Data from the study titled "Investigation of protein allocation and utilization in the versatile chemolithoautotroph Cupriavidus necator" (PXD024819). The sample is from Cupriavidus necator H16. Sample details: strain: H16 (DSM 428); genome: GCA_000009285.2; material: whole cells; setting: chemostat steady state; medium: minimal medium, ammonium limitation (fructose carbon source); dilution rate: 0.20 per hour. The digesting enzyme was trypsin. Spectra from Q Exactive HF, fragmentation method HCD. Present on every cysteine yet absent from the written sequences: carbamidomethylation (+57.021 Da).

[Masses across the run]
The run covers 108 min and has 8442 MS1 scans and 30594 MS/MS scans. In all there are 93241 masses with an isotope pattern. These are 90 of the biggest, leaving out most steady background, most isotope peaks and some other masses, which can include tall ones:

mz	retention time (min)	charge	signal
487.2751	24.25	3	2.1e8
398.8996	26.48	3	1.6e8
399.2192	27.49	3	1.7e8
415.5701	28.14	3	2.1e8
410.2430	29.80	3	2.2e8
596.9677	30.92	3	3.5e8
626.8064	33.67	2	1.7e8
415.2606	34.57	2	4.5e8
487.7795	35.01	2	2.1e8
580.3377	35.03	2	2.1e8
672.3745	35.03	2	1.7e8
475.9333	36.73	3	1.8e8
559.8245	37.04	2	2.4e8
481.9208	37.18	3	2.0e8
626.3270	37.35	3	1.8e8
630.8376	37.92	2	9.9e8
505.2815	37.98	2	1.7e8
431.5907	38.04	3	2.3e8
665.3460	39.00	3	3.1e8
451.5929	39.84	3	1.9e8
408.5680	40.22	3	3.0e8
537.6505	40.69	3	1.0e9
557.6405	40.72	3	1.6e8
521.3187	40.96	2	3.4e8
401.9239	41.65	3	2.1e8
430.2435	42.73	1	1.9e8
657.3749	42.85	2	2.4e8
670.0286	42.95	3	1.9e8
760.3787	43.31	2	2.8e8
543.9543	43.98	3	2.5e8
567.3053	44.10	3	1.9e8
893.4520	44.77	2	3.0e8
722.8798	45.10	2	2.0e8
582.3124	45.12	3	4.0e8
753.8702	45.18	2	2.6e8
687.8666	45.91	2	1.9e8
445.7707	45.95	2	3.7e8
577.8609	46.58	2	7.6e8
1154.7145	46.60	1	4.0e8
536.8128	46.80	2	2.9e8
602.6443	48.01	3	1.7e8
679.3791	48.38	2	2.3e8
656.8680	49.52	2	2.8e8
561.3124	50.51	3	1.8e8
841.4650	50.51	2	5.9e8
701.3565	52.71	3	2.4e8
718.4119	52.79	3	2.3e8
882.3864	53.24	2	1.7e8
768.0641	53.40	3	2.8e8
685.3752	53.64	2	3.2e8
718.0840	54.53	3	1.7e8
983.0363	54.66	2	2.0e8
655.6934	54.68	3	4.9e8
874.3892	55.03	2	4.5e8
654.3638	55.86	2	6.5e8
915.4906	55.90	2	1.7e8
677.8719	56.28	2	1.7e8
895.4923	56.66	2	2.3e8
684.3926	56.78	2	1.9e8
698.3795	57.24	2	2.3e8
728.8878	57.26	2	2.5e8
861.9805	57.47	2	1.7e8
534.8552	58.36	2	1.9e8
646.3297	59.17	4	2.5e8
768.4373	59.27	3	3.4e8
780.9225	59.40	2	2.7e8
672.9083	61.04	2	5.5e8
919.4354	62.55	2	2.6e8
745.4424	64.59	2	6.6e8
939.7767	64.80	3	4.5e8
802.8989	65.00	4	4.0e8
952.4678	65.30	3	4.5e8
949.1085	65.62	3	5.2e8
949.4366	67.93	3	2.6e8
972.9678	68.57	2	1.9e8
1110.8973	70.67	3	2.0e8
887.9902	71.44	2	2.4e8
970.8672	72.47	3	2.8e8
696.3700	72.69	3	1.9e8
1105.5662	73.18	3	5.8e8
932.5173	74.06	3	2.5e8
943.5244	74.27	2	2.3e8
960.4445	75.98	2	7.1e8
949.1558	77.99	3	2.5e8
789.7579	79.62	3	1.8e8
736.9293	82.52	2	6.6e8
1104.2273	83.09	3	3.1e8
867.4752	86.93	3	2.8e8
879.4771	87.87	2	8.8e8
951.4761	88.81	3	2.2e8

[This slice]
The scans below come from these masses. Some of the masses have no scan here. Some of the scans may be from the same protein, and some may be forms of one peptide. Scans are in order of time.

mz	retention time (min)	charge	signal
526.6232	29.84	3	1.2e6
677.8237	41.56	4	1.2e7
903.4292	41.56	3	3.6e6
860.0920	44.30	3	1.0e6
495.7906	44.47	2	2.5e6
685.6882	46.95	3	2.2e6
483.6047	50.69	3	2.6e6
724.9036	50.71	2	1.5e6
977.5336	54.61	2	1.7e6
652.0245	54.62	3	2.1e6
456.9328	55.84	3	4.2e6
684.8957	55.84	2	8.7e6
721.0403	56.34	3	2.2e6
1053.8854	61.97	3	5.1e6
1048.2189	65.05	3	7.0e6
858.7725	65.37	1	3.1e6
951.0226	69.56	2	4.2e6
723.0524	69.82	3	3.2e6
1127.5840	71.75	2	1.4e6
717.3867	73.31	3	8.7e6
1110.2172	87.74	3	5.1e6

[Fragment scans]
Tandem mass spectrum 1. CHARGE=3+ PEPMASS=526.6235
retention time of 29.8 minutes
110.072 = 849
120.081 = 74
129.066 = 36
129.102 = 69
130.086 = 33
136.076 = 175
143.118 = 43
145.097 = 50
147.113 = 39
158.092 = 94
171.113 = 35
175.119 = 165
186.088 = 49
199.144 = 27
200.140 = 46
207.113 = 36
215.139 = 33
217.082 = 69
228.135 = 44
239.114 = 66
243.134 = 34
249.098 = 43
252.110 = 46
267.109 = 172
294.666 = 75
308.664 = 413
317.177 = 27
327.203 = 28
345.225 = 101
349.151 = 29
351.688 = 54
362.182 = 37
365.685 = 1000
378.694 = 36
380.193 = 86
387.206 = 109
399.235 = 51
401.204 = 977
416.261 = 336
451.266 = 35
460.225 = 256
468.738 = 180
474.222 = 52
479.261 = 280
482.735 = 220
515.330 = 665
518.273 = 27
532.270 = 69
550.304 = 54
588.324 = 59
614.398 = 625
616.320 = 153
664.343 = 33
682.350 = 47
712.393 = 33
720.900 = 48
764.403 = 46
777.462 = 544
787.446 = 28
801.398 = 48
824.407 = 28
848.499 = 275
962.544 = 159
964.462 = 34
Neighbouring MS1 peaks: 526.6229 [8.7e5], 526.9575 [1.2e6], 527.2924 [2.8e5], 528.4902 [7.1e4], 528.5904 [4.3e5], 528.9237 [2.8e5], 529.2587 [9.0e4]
Assignment: HEIVHNAYVVAGLR - 0.99
Protein: 4-hydroxy-3-methylbut-2-enyl diphosphate reductase (ispH, A0AAE6DGV6)
Fragment matches: y1 = 175.119 | y3 = 345.225 | y4 = 416.261 | y5 = 515.330 | y6 = 614.398 | y7 = 777.462 | y8 = 848.499 | y9 = 962.544 | y10++ = 550.304 | y13++ = 720.900 | b2 = 267.109 | b3 = 380.193 | b4 = 479.261 | b5 = 616.320 | b5++ = 308.664 | b6++ = 365.685 | b7 = 801.398 | b7++ = 401.204 | b8 = 964.462 | b8++ = 482.735 | b9++ = 532.270 | y1-NH3 = 158.092 | y4-NH3 = 399.235 | y13-NH3++ = 712.393 | b2-H2O = 249.098 | b3-H2O = 362.182 | b8-NH3++ = 474.222 | a2 = 239.114 | a4 = 451.266 | a5 = 588.324 | internal AG = 129.066 | internal VA-CO = 143.118 | internal VA = 171.113 | internal NA = 186.088 | internal VV = 199.144 | internal EI-CO = 215.139 | internal VAG = 228.135 | internal EI = 243.134 | internal HN = 252.110 | internal VVAG = 327.203 | internal NAY = 349.151 | immonium H = 110.072 | immonium Y = 136.076

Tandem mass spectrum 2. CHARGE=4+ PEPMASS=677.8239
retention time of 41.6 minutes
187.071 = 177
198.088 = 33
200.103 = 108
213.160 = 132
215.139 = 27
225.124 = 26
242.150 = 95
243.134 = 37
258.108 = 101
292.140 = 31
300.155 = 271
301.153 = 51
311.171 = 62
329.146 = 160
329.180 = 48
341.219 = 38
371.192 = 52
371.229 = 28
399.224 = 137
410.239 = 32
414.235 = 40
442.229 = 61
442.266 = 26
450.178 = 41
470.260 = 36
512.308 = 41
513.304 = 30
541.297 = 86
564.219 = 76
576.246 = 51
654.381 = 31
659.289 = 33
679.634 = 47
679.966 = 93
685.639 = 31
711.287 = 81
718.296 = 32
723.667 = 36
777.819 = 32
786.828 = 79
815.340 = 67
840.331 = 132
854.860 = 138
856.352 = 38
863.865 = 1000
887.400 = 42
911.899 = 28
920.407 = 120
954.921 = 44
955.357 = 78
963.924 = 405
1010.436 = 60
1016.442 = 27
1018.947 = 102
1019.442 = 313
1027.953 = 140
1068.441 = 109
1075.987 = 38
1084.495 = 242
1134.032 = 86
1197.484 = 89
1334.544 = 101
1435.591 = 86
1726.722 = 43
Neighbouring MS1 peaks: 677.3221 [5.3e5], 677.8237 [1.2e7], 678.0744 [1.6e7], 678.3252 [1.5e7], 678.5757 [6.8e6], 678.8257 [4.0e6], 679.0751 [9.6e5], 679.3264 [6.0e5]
Assignment: AAGEIVIQSLPGHTHELDEFNCDR - 0.99
Protein: ATP phosphoribosyltransferase regulatory subunit (hisZ, Q0K971)
Fragment matches: y3 = 450.178 | y4 = 564.219 | y5 = 711.287 | y6 = 840.331 | y7 = 955.357 | y8 = 1068.441 | y9 = 1197.484 | y10 = 1334.544 | y11 = 1435.591 | y11++ = 718.296 | y12++ = 786.828 | y13++ = 815.340 | y14 = 1726.722 | y14++ = 863.865 | y14+++ = 576.246 | y15++ = 920.407 | y16++ = 963.924 | y17++ = 1027.953 | y17+++ = 685.639 | y18++ = 1084.495 | y19++ = 1134.032 | b3 = 200.103 | b4 = 329.146 | b5 = 442.229 | b6 = 541.297 | b7 = 654.381 | y12-H2O++ = 777.819 | y14-H2O++ = 854.860 | y15-NH3++ = 911.899 | y16-H2O++ = 954.921 | y17-H2O++ = 1018.947 | y17-NH3++ = 1019.442 | y18-NH3++ = 1075.987 | a4 = 301.153 | a5 = 414.235 | a6 = 513.304 | internal GE = 187.071 | internal IV = 213.160 | internal EI-CO = 215.139 | internal EI-H2O = 225.124 | internal IQ = 242.150 | internal EI = 243.134 | internal AGE = 258.108 | internal PGH = 292.140 | internal GEI = 300.155 | internal IQS-H2O = 311.171 | internal IQS = 329.180 | internal VIQ = 341.219 | internal AGEI = 371.192 | internal GEIV = 399.224 | internal IQSL = 442.266 | internal PGHTHE = 659.289

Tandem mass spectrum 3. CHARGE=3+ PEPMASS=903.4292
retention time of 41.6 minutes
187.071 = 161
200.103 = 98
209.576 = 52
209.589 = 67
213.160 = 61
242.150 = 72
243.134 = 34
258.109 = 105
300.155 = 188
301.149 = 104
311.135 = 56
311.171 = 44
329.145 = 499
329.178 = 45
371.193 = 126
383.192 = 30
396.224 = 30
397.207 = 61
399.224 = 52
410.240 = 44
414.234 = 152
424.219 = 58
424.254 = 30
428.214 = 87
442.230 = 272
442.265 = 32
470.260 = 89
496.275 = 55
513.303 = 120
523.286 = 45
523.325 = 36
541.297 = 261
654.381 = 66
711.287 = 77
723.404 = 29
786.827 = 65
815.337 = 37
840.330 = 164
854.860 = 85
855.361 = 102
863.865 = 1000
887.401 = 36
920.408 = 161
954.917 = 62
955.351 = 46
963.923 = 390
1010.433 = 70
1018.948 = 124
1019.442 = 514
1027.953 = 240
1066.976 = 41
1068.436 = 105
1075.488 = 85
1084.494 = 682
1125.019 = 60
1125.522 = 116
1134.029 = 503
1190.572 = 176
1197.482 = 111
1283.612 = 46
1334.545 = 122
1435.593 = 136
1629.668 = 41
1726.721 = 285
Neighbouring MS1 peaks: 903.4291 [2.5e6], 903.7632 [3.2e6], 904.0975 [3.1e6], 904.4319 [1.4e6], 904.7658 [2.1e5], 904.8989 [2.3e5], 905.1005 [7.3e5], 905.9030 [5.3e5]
Same neutral mass as scan 2, in a different charge state and at about the same time. Shared peaks include that scan's y13++, y14, y14++, y15++, y16++, y17++, y18++ and y19++.
Assignment: AAGEIVIQSLPGHTHELDEFNCDR - 0.99
Protein: ATP phosphoribosyltransferase regulatory subunit (hisZ, Q0K971)
Fragment matches: y5 = 711.287 | y6 = 840.330 | y7 = 955.351 | y8 = 1068.436 | y9 = 1197.482 | y10 = 1334.545 | y11 = 1435.593 | y12++ = 786.827 | y13 = 1629.668 | y13++ = 815.337 | y14 = 1726.721 | y14++ = 863.865 | y15++ = 920.408 | y16++ = 963.923 | y17++ = 1027.953 | y18++ = 1084.494 | y19++ = 1134.029 | y20++ = 1190.572 | y22++ = 1283.612 | b3 = 200.103 | b4 = 329.145 | b5 = 442.230 | b6 = 541.297 | b7 = 654.381 | y14-H2O++ = 854.860 | y16-H2O++ = 954.917 | y17-H2O++ = 1018.948 | y17-NH3++ = 1019.442 | y18-H2O++ = 1075.488 | y19-H2O++ = 1125.019 | y19-NH3++ = 1125.522 | b4-H2O = 311.135 | b5-H2O = 424.219 | b6-H2O = 523.286 | a4 = 301.149 | a5 = 414.234 | a6 = 513.303 | internal GE = 187.071 | internal IV = 213.160 | internal IQ = 242.150 | internal EI = 243.134 | internal AGE = 258.109 | internal GEI = 300.155 | internal AGEI = 371.193 | internal GEIV = 399.224 | internal IQSL = 442.265 | y14-H2O++ iso1 = 855.361

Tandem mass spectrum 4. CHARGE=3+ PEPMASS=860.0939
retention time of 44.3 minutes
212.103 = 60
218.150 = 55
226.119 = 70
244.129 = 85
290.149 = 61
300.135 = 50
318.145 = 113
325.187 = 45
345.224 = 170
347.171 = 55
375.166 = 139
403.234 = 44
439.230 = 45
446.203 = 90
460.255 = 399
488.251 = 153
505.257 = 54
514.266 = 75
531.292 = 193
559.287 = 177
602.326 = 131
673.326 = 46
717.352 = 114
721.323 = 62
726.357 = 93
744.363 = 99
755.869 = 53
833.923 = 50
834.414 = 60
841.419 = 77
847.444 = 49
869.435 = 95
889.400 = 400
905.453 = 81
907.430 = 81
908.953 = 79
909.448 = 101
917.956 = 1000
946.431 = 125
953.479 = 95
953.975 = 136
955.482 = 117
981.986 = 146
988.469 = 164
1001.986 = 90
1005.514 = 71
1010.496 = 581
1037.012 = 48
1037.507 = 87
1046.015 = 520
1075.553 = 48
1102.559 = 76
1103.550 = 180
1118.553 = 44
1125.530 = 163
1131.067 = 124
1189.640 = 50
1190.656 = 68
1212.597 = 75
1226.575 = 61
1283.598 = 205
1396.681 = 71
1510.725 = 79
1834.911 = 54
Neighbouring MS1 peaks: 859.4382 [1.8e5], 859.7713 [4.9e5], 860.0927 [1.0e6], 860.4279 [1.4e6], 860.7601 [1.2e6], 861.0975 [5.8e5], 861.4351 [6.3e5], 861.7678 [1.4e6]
Assignment: GPYGLAGGAPGGLNLGTHVGDDAADVAR - 0.99
Protein: Purine nucleoside phosphorylase (H16_A1435, Q0KBQ1)
Fragment matches: y3 = 345.224 | y4 = 460.255 | y5 = 531.292 | y6 = 602.326 | y7 = 717.352 | y9 = 889.400 | y10 = 988.469 | y11 = 1125.530 | y12 = 1226.575 | y13 = 1283.598 | y14 = 1396.681 | y15 = 1510.725 | y15++ = 755.869 | y18++ = 869.435 | y19 = 1834.911 | y19++ = 917.956 | y20++ = 953.479 | y21++ = 981.986 | y22++ = 1010.496 | y23++ = 1046.015 | y24++ = 1102.559 | y25++ = 1131.067 | y26++ = 1212.597 | b3 = 318.145 | b4 = 375.166 | b5 = 488.251 | b6 = 559.287 | b8 = 673.326 | b9 = 744.363 | b10 = 841.419 | y5-NH3 = 514.266 | y19-H2O++ = 908.953 | y19-NH3++ = 909.448 | y22-NH3++ = 1001.986 | y23-H2O++ = 1037.012 | y23-NH3++ = 1037.507 | b3-H2O = 300.135 | b9-H2O = 726.357 | a3 = 290.149 | a4 = 347.171 | internal PGG = 212.103 | internal GAP = 226.119 | internal PGGL = 325.187 | internal PGGLN = 439.230 | y20++ iso1 = 953.975

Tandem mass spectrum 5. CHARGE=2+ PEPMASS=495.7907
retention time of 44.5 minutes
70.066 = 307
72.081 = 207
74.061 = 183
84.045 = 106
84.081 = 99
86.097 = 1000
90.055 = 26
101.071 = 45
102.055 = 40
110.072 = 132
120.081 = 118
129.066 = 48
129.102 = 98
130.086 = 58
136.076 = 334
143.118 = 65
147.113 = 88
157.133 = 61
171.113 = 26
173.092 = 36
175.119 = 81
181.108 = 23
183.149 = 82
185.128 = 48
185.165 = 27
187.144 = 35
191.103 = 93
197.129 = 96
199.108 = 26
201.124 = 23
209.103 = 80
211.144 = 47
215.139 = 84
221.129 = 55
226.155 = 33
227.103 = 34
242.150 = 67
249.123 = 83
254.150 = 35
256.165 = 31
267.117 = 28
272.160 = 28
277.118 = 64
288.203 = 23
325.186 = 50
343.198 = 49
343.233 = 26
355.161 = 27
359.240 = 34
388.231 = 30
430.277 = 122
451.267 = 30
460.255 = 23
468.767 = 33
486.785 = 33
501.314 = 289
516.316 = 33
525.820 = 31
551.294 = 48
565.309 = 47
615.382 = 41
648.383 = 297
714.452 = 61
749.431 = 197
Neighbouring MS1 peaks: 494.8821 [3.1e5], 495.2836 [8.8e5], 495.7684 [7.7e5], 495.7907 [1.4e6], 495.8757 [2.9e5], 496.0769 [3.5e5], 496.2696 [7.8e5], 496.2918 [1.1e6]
Assignment: AGLTFAAALR - 0.99
Protein: Type IV pilus assembly protein PilF (pilF, A0A1K0IP17)
Fragment matches: y1 = 175.119 | y2 = 288.203 | y3 = 359.240 | y4 = 430.277 | y5 = 501.314 | y6 = 648.383 | y7 = 749.431 | b2 = 129.066 | b3 = 242.150 | b4 = 343.198 | y9-H2O++ = 451.267 | b4-H2O = 325.186 | a2 = 101.071 | precursor-H2O++ = 486.785 | internal GL-CO = 143.118 | internal AL-CO = 157.133 | internal GL = 171.113 | internal AL = 185.128 | internal LT-CO = 187.144 | internal LT-H2O = 197.129 | internal LT = 215.139 | internal TF-CO = 221.129 | internal TF = 249.123 | internal GLT-H2O = 254.150 | internal AAL = 256.165 | internal GLT = 272.160 | immonium T = 74.061 | immonium L/I = 86.097 | immonium F = 120.081

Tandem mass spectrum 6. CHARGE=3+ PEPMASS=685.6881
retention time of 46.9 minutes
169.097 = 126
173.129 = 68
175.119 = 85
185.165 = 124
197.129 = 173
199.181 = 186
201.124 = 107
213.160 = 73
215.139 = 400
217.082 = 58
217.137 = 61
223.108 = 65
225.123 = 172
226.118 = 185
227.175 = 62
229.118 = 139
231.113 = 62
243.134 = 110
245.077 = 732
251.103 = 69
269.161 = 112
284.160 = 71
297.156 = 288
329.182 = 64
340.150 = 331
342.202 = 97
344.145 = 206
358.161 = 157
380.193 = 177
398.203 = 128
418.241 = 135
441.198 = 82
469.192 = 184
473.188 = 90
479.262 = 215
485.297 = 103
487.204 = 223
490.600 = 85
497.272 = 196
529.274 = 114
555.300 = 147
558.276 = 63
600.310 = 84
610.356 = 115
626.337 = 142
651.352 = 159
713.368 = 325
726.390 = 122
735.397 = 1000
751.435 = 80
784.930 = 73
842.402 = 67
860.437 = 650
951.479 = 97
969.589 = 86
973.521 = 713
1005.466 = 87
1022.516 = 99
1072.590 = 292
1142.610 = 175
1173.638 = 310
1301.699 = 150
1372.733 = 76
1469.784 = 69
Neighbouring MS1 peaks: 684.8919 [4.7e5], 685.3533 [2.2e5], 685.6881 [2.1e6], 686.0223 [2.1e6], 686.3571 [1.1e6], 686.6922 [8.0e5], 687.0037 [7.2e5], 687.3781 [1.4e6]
Assignment: ELDEVPAGATVIFSAHGVSR - 0.99
Protein: 4-hydroxy-3-methylbut-2-enyl diphosphate reductase (ispH, A0AAE6DGV6)
Fragment matches: y1 = 175.119 | y4 = 418.241 | y5 = 555.300 | y6 = 626.337 | y7 = 713.368 | y8 = 860.437 | y9 = 973.521 | y10 = 1072.590 | y11 = 1173.638 | y13 = 1301.699 | y13++ = 651.352 | y14 = 1372.733 | y15 = 1469.784 | y15++ = 735.397 | y16++ = 784.930 | b2 = 243.134 | b3 = 358.161 | b4 = 487.204 | y15-H2O++ = 726.390 | b2-H2O = 225.123 | b3-H2O = 340.150 | b4-H2O = 469.192 | a2 = 215.139 | internal PA = 169.097 | internal TV-CO = 173.129 | internal VI-CO = 185.165 | internal VP = 197.129 | internal TV = 201.124 | internal VI = 213.160 | internal DE-CO = 217.082 | internal PAG = 226.118 | internal LD = 229.118 | internal DE = 245.077 | internal PAGA = 297.156 | internal GATV = 329.182 | internal DEV = 344.145 | internal PAGAT = 398.203 | internal DEVP = 441.198 | internal PAGATV = 497.272

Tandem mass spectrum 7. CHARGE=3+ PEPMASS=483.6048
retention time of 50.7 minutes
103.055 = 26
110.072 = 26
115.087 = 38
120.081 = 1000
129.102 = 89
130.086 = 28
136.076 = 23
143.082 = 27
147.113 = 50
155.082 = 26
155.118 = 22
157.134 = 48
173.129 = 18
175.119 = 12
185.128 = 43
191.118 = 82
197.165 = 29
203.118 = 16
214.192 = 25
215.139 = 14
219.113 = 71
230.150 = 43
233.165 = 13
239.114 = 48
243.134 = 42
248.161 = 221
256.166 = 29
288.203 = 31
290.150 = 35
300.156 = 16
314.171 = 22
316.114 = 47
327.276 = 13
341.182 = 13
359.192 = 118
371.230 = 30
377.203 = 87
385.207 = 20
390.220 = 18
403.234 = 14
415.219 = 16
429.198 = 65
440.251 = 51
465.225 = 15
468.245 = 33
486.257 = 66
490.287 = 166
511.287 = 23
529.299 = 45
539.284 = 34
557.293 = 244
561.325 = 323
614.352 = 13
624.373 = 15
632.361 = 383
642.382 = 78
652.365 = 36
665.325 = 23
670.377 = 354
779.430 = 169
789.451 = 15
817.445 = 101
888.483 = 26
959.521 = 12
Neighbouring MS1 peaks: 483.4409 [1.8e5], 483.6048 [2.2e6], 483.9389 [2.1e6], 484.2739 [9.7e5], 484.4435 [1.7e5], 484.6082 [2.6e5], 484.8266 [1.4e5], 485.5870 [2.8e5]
Assignment: KIEDALFAALETK - 0.99
Protein: ATP phosphoribosyltransferase regulatory subunit (hisZ, Q0K971)
Fragment matches: y1 = 147.113 | y2 = 248.161 | y3 = 377.203 | y4 = 490.287 | y5 = 561.325 | y6 = 632.361 | y7 = 779.430 | y7++ = 390.220 | b3 = 371.230 | b4 = 486.257 | b5 = 557.293 | b6 = 670.377 | b7 = 817.445 | b8 = 888.483 | b9 = 959.521 | y1-H2O = 129.102 | y1-NH3 = 130.086 | y2-H2O = 230.150 | y3-H2O = 359.192 | y6-H2O = 614.352 | b4-H2O = 468.245 | b5-H2O = 539.284 | b6-H2O = 652.365 | a2 = 214.192 | a5 = 529.299 | a6 = 642.382 | a7 = 789.451 | internal AA-CO = 115.087 | internal AA = 143.082 | internal AL-CO = 157.134 | internal AL = 185.128 | internal FA-CO = 191.118 | internal IE-CO = 215.139 | internal FA = 219.113 | internal IE = 243.134 | internal AAL = 256.166 | internal FAA = 290.150 | internal DAL = 300.156 | internal ALE = 314.171 | internal EDA = 316.114 | internal AALE = 385.207 | internal ALFA = 403.234 | internal ALET = 415.219 | internal IEDA = 429.198 | immonium F = 120.081

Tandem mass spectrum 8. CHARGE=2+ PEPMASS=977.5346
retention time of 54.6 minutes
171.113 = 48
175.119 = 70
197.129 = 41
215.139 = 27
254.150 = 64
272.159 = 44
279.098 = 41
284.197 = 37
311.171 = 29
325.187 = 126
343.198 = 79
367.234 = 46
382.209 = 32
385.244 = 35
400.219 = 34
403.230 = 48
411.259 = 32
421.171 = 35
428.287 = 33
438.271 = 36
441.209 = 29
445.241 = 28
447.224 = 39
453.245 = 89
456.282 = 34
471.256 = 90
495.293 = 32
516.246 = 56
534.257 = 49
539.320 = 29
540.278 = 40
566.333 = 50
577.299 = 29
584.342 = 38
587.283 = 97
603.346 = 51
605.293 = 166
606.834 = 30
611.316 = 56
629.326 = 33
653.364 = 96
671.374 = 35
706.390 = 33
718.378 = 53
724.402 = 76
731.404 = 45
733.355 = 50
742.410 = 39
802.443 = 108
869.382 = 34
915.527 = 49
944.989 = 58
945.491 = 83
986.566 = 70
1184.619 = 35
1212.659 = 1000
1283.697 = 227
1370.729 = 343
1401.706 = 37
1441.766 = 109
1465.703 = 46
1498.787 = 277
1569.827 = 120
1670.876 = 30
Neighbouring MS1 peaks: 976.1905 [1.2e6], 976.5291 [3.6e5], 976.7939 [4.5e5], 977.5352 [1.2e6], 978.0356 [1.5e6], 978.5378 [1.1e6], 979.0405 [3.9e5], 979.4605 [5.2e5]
Assignment: IGLTAGASAPEALAQSIVER - 0.99
Protein: 4-hydroxy-3-methylbut-2-enyl diphosphate reductase (ispH, A0AAE6DGV6)
Fragment matches: y1 = 175.119 | y3 = 403.230 | y5 = 603.346 | y6 = 731.404 | y7 = 802.443 | y8 = 915.527 | y9 = 986.566 | y11 = 1212.659 | y11++ = 606.834 | y12 = 1283.697 | y13 = 1370.729 | y14 = 1441.766 | y15 = 1498.787 | y16 = 1569.827 | y17 = 1670.876 | b2 = 171.113 | b3 = 284.197 | b4 = 385.244 | b5 = 456.282 | b7 = 584.342 | b8 = 671.374 | b9 = 742.410 | b4-H2O = 367.234 | b5-H2O = 438.271 | b6-H2O = 495.293 | b7-H2O = 566.333 | b8-H2O = 653.364 | b9-H2O = 724.402 | a5 = 428.287 | internal LT-H2O = 197.129 | internal LT = 215.139 | internal GLT-H2O = 254.150 | internal GLT = 272.159 | internal GLTA = 343.198 | internal LAQS = 400.219

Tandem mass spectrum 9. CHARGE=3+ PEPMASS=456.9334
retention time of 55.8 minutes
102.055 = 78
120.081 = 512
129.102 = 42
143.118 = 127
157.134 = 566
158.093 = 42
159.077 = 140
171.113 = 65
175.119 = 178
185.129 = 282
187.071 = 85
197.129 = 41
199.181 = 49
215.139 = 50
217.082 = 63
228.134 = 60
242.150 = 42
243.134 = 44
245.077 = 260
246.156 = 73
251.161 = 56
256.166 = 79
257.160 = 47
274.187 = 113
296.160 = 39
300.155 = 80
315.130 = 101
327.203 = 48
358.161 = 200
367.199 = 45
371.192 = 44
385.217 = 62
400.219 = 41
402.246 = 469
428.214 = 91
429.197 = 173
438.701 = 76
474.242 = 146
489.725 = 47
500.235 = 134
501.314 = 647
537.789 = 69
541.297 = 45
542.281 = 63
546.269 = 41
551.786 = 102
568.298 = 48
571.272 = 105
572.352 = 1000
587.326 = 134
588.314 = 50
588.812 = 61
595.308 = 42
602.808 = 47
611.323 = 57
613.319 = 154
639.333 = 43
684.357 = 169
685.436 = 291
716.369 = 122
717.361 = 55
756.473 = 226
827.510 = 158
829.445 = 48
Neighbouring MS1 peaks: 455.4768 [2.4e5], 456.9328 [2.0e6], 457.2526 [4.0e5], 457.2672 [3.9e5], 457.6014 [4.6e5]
Assignment: ALDELAALAVQVR - 0.99
Protein: ATP phosphoribosyltransferase regulatory subunit (hisZ, Q0K971)
Fragment matches: y1 = 175.119 | y2 = 274.187 | y3 = 402.246 | y4 = 501.314 | y4++ = 251.161 | y5 = 572.352 | y6 = 685.436 | y7 = 756.473 | y8 = 827.510 | b2 = 185.129 | b3 = 300.155 | b4 = 429.197 | b5 = 542.281 | b6 = 613.319 | b7 = 684.357 | y1-NH3 = 158.093 | y2-NH3 = 257.160 | y3-NH3 = 385.217 | b6-H2O = 595.308 | a2 = 157.134 | internal AV-CO = 143.118 | internal AV = 171.113 | internal EL-CO = 215.139 | internal DE-CO = 217.082 | internal VQ = 228.134 | internal EL = 243.134 | internal DE = 245.077 | internal LAA = 256.166 | internal VQV = 327.203 | internal LDE = 358.161 | immonium E = 102.055

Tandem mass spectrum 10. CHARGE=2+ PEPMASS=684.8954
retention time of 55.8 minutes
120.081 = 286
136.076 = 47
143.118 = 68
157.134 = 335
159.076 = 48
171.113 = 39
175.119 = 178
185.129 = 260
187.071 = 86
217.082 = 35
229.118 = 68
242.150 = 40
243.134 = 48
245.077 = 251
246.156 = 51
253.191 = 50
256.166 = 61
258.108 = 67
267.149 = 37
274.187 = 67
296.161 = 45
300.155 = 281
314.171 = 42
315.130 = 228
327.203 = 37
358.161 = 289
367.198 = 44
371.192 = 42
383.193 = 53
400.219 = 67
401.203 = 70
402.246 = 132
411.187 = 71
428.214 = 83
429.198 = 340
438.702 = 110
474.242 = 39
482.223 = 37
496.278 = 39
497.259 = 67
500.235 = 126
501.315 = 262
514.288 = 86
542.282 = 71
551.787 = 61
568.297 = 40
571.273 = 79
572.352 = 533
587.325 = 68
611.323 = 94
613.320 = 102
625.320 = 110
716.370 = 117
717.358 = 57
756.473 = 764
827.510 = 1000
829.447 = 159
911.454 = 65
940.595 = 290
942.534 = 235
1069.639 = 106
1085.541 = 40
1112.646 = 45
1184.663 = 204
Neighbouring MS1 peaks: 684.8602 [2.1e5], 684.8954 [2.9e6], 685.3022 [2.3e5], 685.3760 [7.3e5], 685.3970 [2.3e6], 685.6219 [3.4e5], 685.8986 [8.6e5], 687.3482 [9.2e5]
The same neutral mass as scan 9, in a different charge state and at about the same time. The peaks in common include scan 9's b6, y1, y2, y3, y4, y5, y7 and y8.
Assignment: ALDELAALAVQVR - 0.99
Protein: ATP phosphoribosyltransferase regulatory subunit (hisZ, Q0K971)
Fragment matches: y1 = 175.119 | y2 = 274.187 | y3 = 402.246 | y4 = 501.315 | y5 = 572.352 | y7 = 756.473 | y8 = 827.510 | y9 = 940.595 | y10 = 1069.639 | y11 = 1184.663 | b2 = 185.129 | b3 = 300.155 | b4 = 429.198 | b5 = 542.282 | b6 = 613.320 | b4-H2O = 411.187 | a2 = 157.134 | a4 = 401.203 | a5 = 514.288 | internal AV-CO = 143.118 | internal AV = 171.113 | internal DE-CO = 217.082 | internal LD = 229.118 | internal EL = 243.134 | internal DE = 245.077 | internal LAA = 256.166 | internal ELA-H2O = 296.161 | internal ELA = 314.171 | internal VQV = 327.203 | internal LDE = 358.161

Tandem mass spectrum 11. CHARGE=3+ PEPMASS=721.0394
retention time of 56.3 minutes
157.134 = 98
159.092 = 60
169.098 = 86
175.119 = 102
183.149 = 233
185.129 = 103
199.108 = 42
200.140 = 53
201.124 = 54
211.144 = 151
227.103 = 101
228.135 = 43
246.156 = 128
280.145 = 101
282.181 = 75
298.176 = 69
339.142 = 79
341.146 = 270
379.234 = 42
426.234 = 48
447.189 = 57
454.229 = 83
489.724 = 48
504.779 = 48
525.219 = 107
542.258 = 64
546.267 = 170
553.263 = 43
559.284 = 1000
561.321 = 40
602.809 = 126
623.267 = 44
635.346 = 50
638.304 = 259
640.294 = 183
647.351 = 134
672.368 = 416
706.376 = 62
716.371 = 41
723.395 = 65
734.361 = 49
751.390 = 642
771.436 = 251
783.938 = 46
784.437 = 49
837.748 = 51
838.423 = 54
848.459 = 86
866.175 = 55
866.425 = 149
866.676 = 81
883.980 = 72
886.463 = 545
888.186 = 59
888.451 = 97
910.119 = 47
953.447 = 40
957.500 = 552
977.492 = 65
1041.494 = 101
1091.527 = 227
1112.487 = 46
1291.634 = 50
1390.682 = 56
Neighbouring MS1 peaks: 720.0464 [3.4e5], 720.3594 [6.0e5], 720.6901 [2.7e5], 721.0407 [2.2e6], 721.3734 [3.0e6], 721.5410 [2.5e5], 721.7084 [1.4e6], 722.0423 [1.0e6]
Assignment: SNHWLLPENIADVLPSEAR - 0.99
Protein: ATP phosphoribosyltransferase regulatory subunit (hisZ, Q0K971)
Fragment matches: y1 = 175.119 | y2 = 246.156 | y5 = 559.284 | y5++ = 280.145 | y6 = 672.368 | y7 = 771.436 | y8 = 886.463 | y9 = 957.500 | b3 = 339.142 | b4 = 525.219 | b5 = 638.304 | b6 = 751.390 | b8 = 977.492 | b9 = 1091.527 | b9++ = 546.267 | b10++ = 602.809 | b12 = 1390.682 | y5-NH3 = 542.258 | b6-NH3 = 734.361 | a6 = 723.395 | internal IA-CO = 157.134 | internal LP-CO = 183.149 | internal IA = 185.129 | internal PE-CO = 199.108 | internal NI-CO = 200.140 | internal LP = 211.144 | internal PE = 227.103 | internal NI = 228.135 | internal LPS = 298.176 | internal PEN = 341.146 | internal LPEN = 454.229 | internal PENIAD = 640.294 | immonium W = 159.092

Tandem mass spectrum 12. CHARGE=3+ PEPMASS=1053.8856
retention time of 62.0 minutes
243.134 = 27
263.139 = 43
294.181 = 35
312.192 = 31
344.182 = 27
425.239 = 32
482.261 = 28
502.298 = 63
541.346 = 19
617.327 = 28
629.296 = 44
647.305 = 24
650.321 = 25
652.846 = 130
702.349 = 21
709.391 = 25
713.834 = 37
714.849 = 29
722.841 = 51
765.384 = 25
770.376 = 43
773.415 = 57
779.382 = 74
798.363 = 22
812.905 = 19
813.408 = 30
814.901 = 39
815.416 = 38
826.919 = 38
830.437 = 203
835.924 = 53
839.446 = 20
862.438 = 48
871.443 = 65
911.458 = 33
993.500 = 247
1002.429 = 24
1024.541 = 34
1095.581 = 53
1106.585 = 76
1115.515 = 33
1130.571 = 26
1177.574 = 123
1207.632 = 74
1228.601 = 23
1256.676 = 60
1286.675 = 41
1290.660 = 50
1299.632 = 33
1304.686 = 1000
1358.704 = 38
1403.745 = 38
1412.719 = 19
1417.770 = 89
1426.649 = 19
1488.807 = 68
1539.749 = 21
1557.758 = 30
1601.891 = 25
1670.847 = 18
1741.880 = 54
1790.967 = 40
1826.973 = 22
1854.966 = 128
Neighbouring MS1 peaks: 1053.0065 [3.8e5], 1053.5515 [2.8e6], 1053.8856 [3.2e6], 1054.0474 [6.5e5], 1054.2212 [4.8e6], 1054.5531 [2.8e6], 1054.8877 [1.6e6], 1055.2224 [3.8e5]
Assignment: ELTVGM[Oxidation]PQTERDALLALPTLYGGVDVIDR isolated at M+1 - 0.99
Protein: ATP phosphoribosyltransferase regulatory subunit (hisZ, Q0K971)
Fragment matches: y4 = 502.298 | y5 = 617.327 | y7 = 773.415 | y8 = 830.437 | y9 = 993.500 | y10 = 1106.585 | y11 = 1207.632 | y12 = 1304.686 | y12++ = 652.846 | y13 = 1417.770 | y13++ = 709.391 | y14 = 1488.807 | y15 = 1601.891 | y23++ = 1256.676 | y25++ = 1358.704 | b2 = 243.134 | b3 = 344.182 | b6 = 647.305 | b13++ = 722.841 | b14 = 1557.758 | b14++ = 779.382 | b15 = 1670.847 | b15++ = 835.924 | b16 = 1741.880 | b16++ = 871.443 | b17 = 1854.966 | y8-NH3 = 813.408 | y12-H2O = 1286.675 | b4-H2O = 425.239 | b5-H2O = 482.261 | b6-H2O = 629.296 | b13-H2O++ = 713.834 | b14-H2O = 1539.749 | b14-H2O++ = 770.376 | b15-H2O++ = 826.919 | b16-H2O++ = 862.438 | b17-CH4SO = 1790.967 | a17 = 1826.973 | internal LPT-H2O = 294.181 | internal LPT = 312.192

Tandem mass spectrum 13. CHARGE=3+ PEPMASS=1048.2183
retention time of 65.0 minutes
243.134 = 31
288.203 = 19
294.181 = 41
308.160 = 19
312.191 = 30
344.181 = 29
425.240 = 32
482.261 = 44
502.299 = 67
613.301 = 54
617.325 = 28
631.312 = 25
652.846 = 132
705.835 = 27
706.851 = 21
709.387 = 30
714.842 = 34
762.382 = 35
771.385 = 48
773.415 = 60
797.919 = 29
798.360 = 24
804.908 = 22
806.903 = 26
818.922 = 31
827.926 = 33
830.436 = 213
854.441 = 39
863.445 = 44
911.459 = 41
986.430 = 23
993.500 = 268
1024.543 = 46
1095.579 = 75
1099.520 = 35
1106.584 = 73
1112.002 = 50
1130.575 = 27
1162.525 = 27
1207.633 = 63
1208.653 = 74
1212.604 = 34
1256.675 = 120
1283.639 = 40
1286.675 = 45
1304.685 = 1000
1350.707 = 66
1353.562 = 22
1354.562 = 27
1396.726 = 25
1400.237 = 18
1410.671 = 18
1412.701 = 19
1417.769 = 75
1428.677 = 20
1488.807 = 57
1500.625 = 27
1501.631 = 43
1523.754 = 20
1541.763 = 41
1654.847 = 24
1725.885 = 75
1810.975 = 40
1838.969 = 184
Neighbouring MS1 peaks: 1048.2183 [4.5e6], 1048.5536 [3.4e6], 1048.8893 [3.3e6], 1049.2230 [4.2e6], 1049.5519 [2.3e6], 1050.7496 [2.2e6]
Assignment: ELTVGMPQTERDALLALPTLYGGVDVIDR - 0.99
Protein: ATP phosphoribosyltransferase regulatory subunit (hisZ, Q0K971)
Fragment matches: y4 = 502.299 | y5 = 617.325 | y7 = 773.415 | y8 = 830.436 | y9 = 993.500 | y10 = 1106.584 | y11 = 1207.633 | y12 = 1304.685 | y12++ = 652.846 | y13 = 1417.769 | y13++ = 709.387 | y14 = 1488.807 | y23++ = 1256.675 | y25++ = 1350.707 | y26++ = 1400.237 | b2 = 243.134 | b3 = 344.181 | b6 = 631.312 | b13 = 1428.677 | b13++ = 714.842 | b14 = 1541.763 | b14++ = 771.385 | b15 = 1654.847 | b15++ = 827.926 | b16 = 1725.885 | b16++ = 863.445 | b17 = 1838.969 | y12-H2O = 1286.675 | b4-H2O = 425.240 | b5-H2O = 482.261 | b6-H2O = 613.301 | b13-H2O = 1410.671 | b13-H2O++ = 705.835 | b14-H2O = 1523.754 | b14-H2O++ = 762.382 | b15-H2O++ = 818.922 | b16-H2O++ = 854.441 | a17 = 1810.975 | internal LPT-H2O = 294.181 | internal LPT = 312.191

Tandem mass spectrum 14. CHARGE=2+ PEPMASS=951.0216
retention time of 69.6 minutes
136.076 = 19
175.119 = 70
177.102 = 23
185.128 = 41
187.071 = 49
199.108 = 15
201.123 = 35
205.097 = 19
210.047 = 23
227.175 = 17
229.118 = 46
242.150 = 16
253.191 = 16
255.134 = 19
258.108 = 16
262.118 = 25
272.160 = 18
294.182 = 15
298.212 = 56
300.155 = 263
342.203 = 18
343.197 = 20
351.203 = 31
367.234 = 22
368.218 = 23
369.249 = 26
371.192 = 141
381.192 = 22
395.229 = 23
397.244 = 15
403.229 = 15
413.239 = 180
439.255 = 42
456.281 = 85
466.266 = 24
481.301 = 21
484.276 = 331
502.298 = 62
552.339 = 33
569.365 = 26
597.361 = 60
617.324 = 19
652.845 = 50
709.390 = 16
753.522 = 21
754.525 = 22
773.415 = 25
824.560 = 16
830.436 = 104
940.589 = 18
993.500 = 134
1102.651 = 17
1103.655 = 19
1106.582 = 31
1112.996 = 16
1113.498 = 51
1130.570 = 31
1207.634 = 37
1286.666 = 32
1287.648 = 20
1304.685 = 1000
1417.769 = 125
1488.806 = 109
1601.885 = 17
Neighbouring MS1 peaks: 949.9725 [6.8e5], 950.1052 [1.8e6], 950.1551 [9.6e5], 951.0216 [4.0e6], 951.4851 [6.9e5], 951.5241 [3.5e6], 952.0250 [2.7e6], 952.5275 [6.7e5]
Relative to scan 13, the neutral mass is about 1241.60 Da lighter. The peaks in common include scan 13's y9, y10, y11, y12, y12++, y13, y13++ and y14. Shifted by that mass: scan 13's b13 to 187.071 (b2 here), b14 to 300.155 (b3 here), b15 to 413.239 (b4 here), b16 to 484.276 (b5 here), b17 to 597.361 (b6 here).
Assignment: DALLALPTLYGGVDVIDR - 0.99
Protein: ATP phosphoribosyltransferase regulatory subunit (hisZ, Q0K971)
Fragment matches: y1 = 175.119 | y3 = 403.229 | y4 = 502.298 | y5 = 617.324 | y7 = 773.415 | y8 = 830.436 | y9 = 993.500 | y10 = 1106.582 | y11 = 1207.634 | y12 = 1304.685 | y12++ = 652.845 | y13 = 1417.769 | y13++ = 709.390 | y14 = 1488.806 | y15 = 1601.885 | b2 = 187.071 | b3 = 300.155 | b4 = 413.239 | b5 = 484.276 | b6 = 597.361 | y12-H2O = 1286.666 | y12-NH3 = 1287.648 | b4-H2O = 395.229 | b5-H2O = 466.266 | a3 = 272.160 | a5 = 456.281 | a6 = 569.365 | internal AL = 185.128 | internal PT = 199.108 | internal ID-CO = 201.123 | internal LL = 227.175 | internal ID = 229.118 | internal ALL = 298.212 | internal ALLA = 369.249 | internal GVDV = 371.192 | immonium Y = 136.076

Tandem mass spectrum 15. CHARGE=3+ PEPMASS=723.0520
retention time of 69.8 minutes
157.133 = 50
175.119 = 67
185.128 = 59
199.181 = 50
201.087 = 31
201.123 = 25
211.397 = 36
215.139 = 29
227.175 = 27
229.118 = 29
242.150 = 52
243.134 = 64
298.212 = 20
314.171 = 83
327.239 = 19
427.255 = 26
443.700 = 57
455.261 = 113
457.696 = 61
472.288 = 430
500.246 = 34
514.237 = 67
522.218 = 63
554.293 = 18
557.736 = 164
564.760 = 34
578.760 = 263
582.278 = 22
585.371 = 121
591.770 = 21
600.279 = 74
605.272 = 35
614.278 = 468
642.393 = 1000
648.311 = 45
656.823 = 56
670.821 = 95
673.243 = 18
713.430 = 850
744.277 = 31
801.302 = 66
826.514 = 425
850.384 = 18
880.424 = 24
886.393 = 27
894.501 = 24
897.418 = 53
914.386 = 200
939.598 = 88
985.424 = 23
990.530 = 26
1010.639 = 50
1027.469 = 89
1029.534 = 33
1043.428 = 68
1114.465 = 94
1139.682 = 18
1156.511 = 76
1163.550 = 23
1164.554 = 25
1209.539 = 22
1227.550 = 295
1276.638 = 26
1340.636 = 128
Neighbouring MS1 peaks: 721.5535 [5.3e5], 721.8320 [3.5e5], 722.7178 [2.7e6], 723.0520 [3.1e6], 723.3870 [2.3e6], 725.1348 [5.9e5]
Assignment: IDM[Oxidation]CHAGILEALLAGLPSIR isolated at M+1 - 0.99
Protein: ATP phosphoribosyltransferase regulatory subunit (hisZ, Q0K971)
Fragment matches: y1 = 175.119 | y4 = 472.288 | y5 = 585.371 | y6 = 642.393 | y7 = 713.430 | y8 = 826.514 | y9 = 939.598 | y10 = 1010.639 | y11 = 1139.682 | b2 = 229.118 | b5 = 673.243 | b6 = 744.277 | b7 = 801.302 | b8 = 914.386 | b8++ = 457.696 | b9 = 1027.469 | b9++ = 514.237 | b10 = 1156.511 | b10++ = 578.760 | b11 = 1227.550 | b11++ = 614.278 | b12 = 1340.636 | b12++ = 670.821 | y4-NH3 = 455.261 | b8-CH4SO = 850.384 | b11-CH4SO = 1163.550 | b11-H2O = 1209.539 | b11-H2O++ = 605.272 | b12-CH4SO = 1276.638 | a2 = 201.123 | a8 = 886.393 | internal AL-CO = 157.133 | internal AL = 185.128 | internal IL-CO = 199.181 | internal EA = 201.087 | internal LE-CO = 215.139 | internal IL = 227.175 | internal AGI = 242.150 | internal LE = 243.134 | internal ALL = 298.212 | internal LEA = 314.171 | internal ILEA = 427.255 | b11-CH4SO iso1 = 1164.554

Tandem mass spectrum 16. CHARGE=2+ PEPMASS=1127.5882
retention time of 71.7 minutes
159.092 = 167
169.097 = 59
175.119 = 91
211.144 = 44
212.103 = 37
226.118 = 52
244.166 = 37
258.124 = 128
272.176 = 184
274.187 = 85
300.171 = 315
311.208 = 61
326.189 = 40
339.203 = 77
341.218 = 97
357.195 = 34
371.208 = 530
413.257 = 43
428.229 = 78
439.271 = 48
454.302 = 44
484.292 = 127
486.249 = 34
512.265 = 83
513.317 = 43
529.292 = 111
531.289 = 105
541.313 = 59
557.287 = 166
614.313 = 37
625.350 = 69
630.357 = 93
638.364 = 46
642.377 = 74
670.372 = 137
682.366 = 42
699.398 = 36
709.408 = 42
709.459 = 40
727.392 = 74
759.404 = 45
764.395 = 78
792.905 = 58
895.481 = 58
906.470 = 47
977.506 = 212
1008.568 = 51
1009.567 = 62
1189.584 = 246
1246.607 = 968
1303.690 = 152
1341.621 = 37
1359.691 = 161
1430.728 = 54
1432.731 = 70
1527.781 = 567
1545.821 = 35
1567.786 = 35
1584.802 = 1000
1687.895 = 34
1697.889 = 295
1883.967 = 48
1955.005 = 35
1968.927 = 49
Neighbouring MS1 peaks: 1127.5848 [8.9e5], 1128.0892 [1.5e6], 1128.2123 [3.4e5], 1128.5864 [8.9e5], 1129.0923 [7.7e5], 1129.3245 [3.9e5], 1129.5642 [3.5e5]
Assignment: WLAWLGPAIGPDAFEVGAEVR - 0.99
Protein: Purine nucleoside phosphorylase (H16_A1435, Q0KBQ1)
Fragment matches: y1 = 175.119 | y2 = 274.187 | y5 = 531.289 | y6 = 630.357 | y7 = 759.404 | y8 = 906.470 | y9 = 977.506 | y11 = 1189.584 | y12 = 1246.607 | y13 = 1359.691 | y14 = 1430.728 | y15 = 1527.781 | y15++ = 764.395 | y16 = 1584.802 | y16++ = 792.905 | y17 = 1697.889 | y18 = 1883.967 | y19 = 1955.005 | b2 = 300.171 | b3 = 371.208 | b4 = 557.287 | b5 = 670.372 | b6 = 727.392 | b8 = 895.481 | b9 = 1008.568 | y16-NH3 = 1567.786 | a2 = 272.176 | a4 = 529.292 | a5 = 642.377 | a6 = 699.398 | internal PA = 169.097 | internal GPA = 226.118 | internal AW = 258.124 | internal LGPA = 339.203 | internal WLG = 357.195 | internal AWLG = 428.229 | internal LAWL = 484.292 | immonium W = 159.092 | b9 iso1 = 1009.567

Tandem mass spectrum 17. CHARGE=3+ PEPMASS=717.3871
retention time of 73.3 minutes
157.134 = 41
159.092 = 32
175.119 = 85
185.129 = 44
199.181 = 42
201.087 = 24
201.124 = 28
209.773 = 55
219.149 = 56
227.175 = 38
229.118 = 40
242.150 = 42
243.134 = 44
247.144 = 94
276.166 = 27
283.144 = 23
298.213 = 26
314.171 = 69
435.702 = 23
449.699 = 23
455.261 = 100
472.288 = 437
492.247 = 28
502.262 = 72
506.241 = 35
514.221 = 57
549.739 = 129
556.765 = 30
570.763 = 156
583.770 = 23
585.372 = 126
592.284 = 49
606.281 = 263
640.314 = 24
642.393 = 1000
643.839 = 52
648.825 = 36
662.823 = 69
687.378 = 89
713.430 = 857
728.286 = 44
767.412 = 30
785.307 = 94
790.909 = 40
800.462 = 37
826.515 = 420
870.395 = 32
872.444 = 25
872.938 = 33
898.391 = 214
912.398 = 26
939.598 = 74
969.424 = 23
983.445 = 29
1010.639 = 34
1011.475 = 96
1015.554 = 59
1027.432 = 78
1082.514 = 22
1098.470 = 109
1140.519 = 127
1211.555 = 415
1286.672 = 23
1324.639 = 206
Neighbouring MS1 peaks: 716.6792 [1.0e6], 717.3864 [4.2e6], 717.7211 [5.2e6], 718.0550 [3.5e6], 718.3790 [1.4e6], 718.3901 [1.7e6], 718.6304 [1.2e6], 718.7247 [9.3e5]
Assignment: IDMCHAGILEALLAGLPSIR - 0.99
Protein: ATP phosphoribosyltransferase regulatory subunit (hisZ, Q0K971)
Fragment matches: y1 = 175.119 | y4 = 472.288 | y5 = 585.372 | y6 = 642.393 | y7 = 713.430 | y8 = 826.515 | y9 = 939.598 | y10 = 1010.639 | b2 = 229.118 | b6 = 728.286 | b7 = 785.307 | b8 = 898.391 | b8++ = 449.699 | b9 = 1011.475 | b9++ = 506.241 | b10 = 1140.519 | b10++ = 570.763 | b11 = 1211.555 | b11++ = 606.281 | b12 = 1324.639 | b12++ = 662.823 | y4-NH3 = 455.261 | a2 = 201.124 | a8 = 870.395 | internal AL-CO = 157.134 | internal AL = 185.129 | internal IL-CO = 199.181 | internal EA = 201.087 | internal IL = 227.175 | internal AGI = 242.150 | internal LE = 243.134 | internal ALL = 298.213 | internal LEA = 314.171

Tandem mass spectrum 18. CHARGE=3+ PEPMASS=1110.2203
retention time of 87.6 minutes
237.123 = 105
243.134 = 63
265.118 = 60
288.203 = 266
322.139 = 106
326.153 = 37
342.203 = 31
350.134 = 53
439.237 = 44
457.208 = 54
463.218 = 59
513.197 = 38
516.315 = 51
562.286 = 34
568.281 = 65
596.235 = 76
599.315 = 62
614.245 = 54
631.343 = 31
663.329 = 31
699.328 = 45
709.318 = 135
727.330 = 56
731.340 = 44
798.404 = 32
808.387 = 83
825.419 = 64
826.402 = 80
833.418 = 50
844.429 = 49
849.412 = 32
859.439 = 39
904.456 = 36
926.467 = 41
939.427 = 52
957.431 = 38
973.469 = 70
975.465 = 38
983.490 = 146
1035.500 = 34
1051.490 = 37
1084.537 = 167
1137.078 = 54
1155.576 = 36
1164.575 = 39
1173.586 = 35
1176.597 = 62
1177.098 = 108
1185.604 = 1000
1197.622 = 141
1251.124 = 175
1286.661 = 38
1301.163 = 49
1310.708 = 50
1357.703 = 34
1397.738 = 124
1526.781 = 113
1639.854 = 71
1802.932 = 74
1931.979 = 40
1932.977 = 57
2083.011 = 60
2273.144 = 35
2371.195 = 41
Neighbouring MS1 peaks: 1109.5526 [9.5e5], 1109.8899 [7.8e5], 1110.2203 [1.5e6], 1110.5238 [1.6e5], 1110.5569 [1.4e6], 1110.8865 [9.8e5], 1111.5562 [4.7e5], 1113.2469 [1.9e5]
Assignment: TYGYELVMPPMLEYLESLLTGTGHDLDLR isolated at M+2 - 0.99
Protein: ATP phosphoribosyltransferase regulatory subunit (hisZ, Q0K971)
Fragment matches: y2 = 288.203 | y4 = 516.315 | y5 = 631.343 | y7 = 825.419 | y8 = 926.467 | y9 = 983.490 | y10 = 1084.537 | y11 = 1197.622 | y11++ = 599.315 | y12 = 1310.708 | y13 = 1397.738 | y14 = 1526.781 | y15 = 1639.854 | y16 = 1802.932 | y17 = 1931.979 | y20 = 2273.144 | y20++ = 1137.078 | y21++ = 1185.604 | y22++ = 1251.124 | b2 = 265.118 | b3 = 322.139 | b5 = 614.245 | b6 = 727.330 | b7 = 826.402 | b8 = 957.431 | y21-H2O++ = 1176.597 | y21-NH3++ = 1177.098 | b5-H2O = 596.235 | b6-H2O = 709.318 | b7-H2O = 808.387 | b8-H2O = 939.427 | a2 = 237.123 | a7 = 798.404 | internal EL = 243.134 | internal MPP = 326.153 | internal ELV = 342.203 | internal GYE = 350.134 | internal PPML = 439.237 | internal GYEL = 463.218 | internal YGYE = 513.197 | internal PPMLE = 568.281 | internal PPMLEY = 731.340 | y17 iso1 = 1932.977

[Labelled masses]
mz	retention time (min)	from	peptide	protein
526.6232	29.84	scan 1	HEIVHNAYVVAGLR	ispH
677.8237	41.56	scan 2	AAGEIVIQSLPGHTHELDEFNCDR	hisZ
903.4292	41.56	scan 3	AAGEIVIQSLPGHTHELDEFNCDR	hisZ
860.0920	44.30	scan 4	GPYGLAGGAPGGLNLGTHVGDDAADVAR	Purine nucleoside phosphorylase (Q0KBQ1)
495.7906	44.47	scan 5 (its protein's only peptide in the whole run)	AGLTFAAALR	pilF (rests on one peptide)
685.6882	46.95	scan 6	ELDEVPAGATVIFSAHGVSR	ispH
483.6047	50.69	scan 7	KIEDALFAALETK	hisZ
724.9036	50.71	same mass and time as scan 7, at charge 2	KIEDALFAALETK	hisZ
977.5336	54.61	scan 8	IGLTAGASAPEALAQSIVER	ispH
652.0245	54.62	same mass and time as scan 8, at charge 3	IGLTAGASAPEALAQSIVER	ispH
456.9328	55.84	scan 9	ALDELAALAVQVR	hisZ
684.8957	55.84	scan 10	ALDELAALAVQVR	hisZ
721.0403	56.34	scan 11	SNHWLLPENIADVLPSEAR	hisZ
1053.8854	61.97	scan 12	ELTVGM[Oxidation]PQTERDALLALPTLYGGVDVIDR isolated at M+1	hisZ
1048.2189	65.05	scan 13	ELTVGMPQTERDALLALPTLYGGVDVIDR	hisZ
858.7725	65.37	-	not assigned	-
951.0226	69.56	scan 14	DALLALPTLYGGVDVIDR	hisZ
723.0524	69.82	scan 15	IDM[Oxidation]CHAGILEALLAGLPSIR isolated at M+1	hisZ
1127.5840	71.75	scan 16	WLAWLGPAIGPDAFEVGAEVR	Purine nucleoside phosphorylase (Q0KBQ1)
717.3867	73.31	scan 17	IDMCHAGILEALLAGLPSIR	hisZ
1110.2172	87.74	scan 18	TYGYELVMPPMLEYLESLLTGTGHDLDLR isolated at M+2	hisZ

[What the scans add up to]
- Scans 1, 6 and 8: 3 peptides of 4-hydroxy-3-methylbut-2-enyl diphosphate reductase (ispH, A0AAE6DGV6). These scans cover residues 46-59, 68-87 and 268-287 of its 321 residues.
- Scans 2, 3, 7, 9, 10, 11, 12, 13, 14, 15, 17 and 18: 8 peptides of ATP phosphoribosyltransferase regulatory subunit (hisZ, Q0K971). These scans cover residues 2-20, 35-63, 159-191, 198-226, 240-252 and 346-369 of its 383 residues.
- Scans 4 and 16: 2 peptides of Purine nucleoside phosphorylase (H16_A1435, Q0KBQ1). These scans cover residues 36-63 and 166-186 of its 267 residues.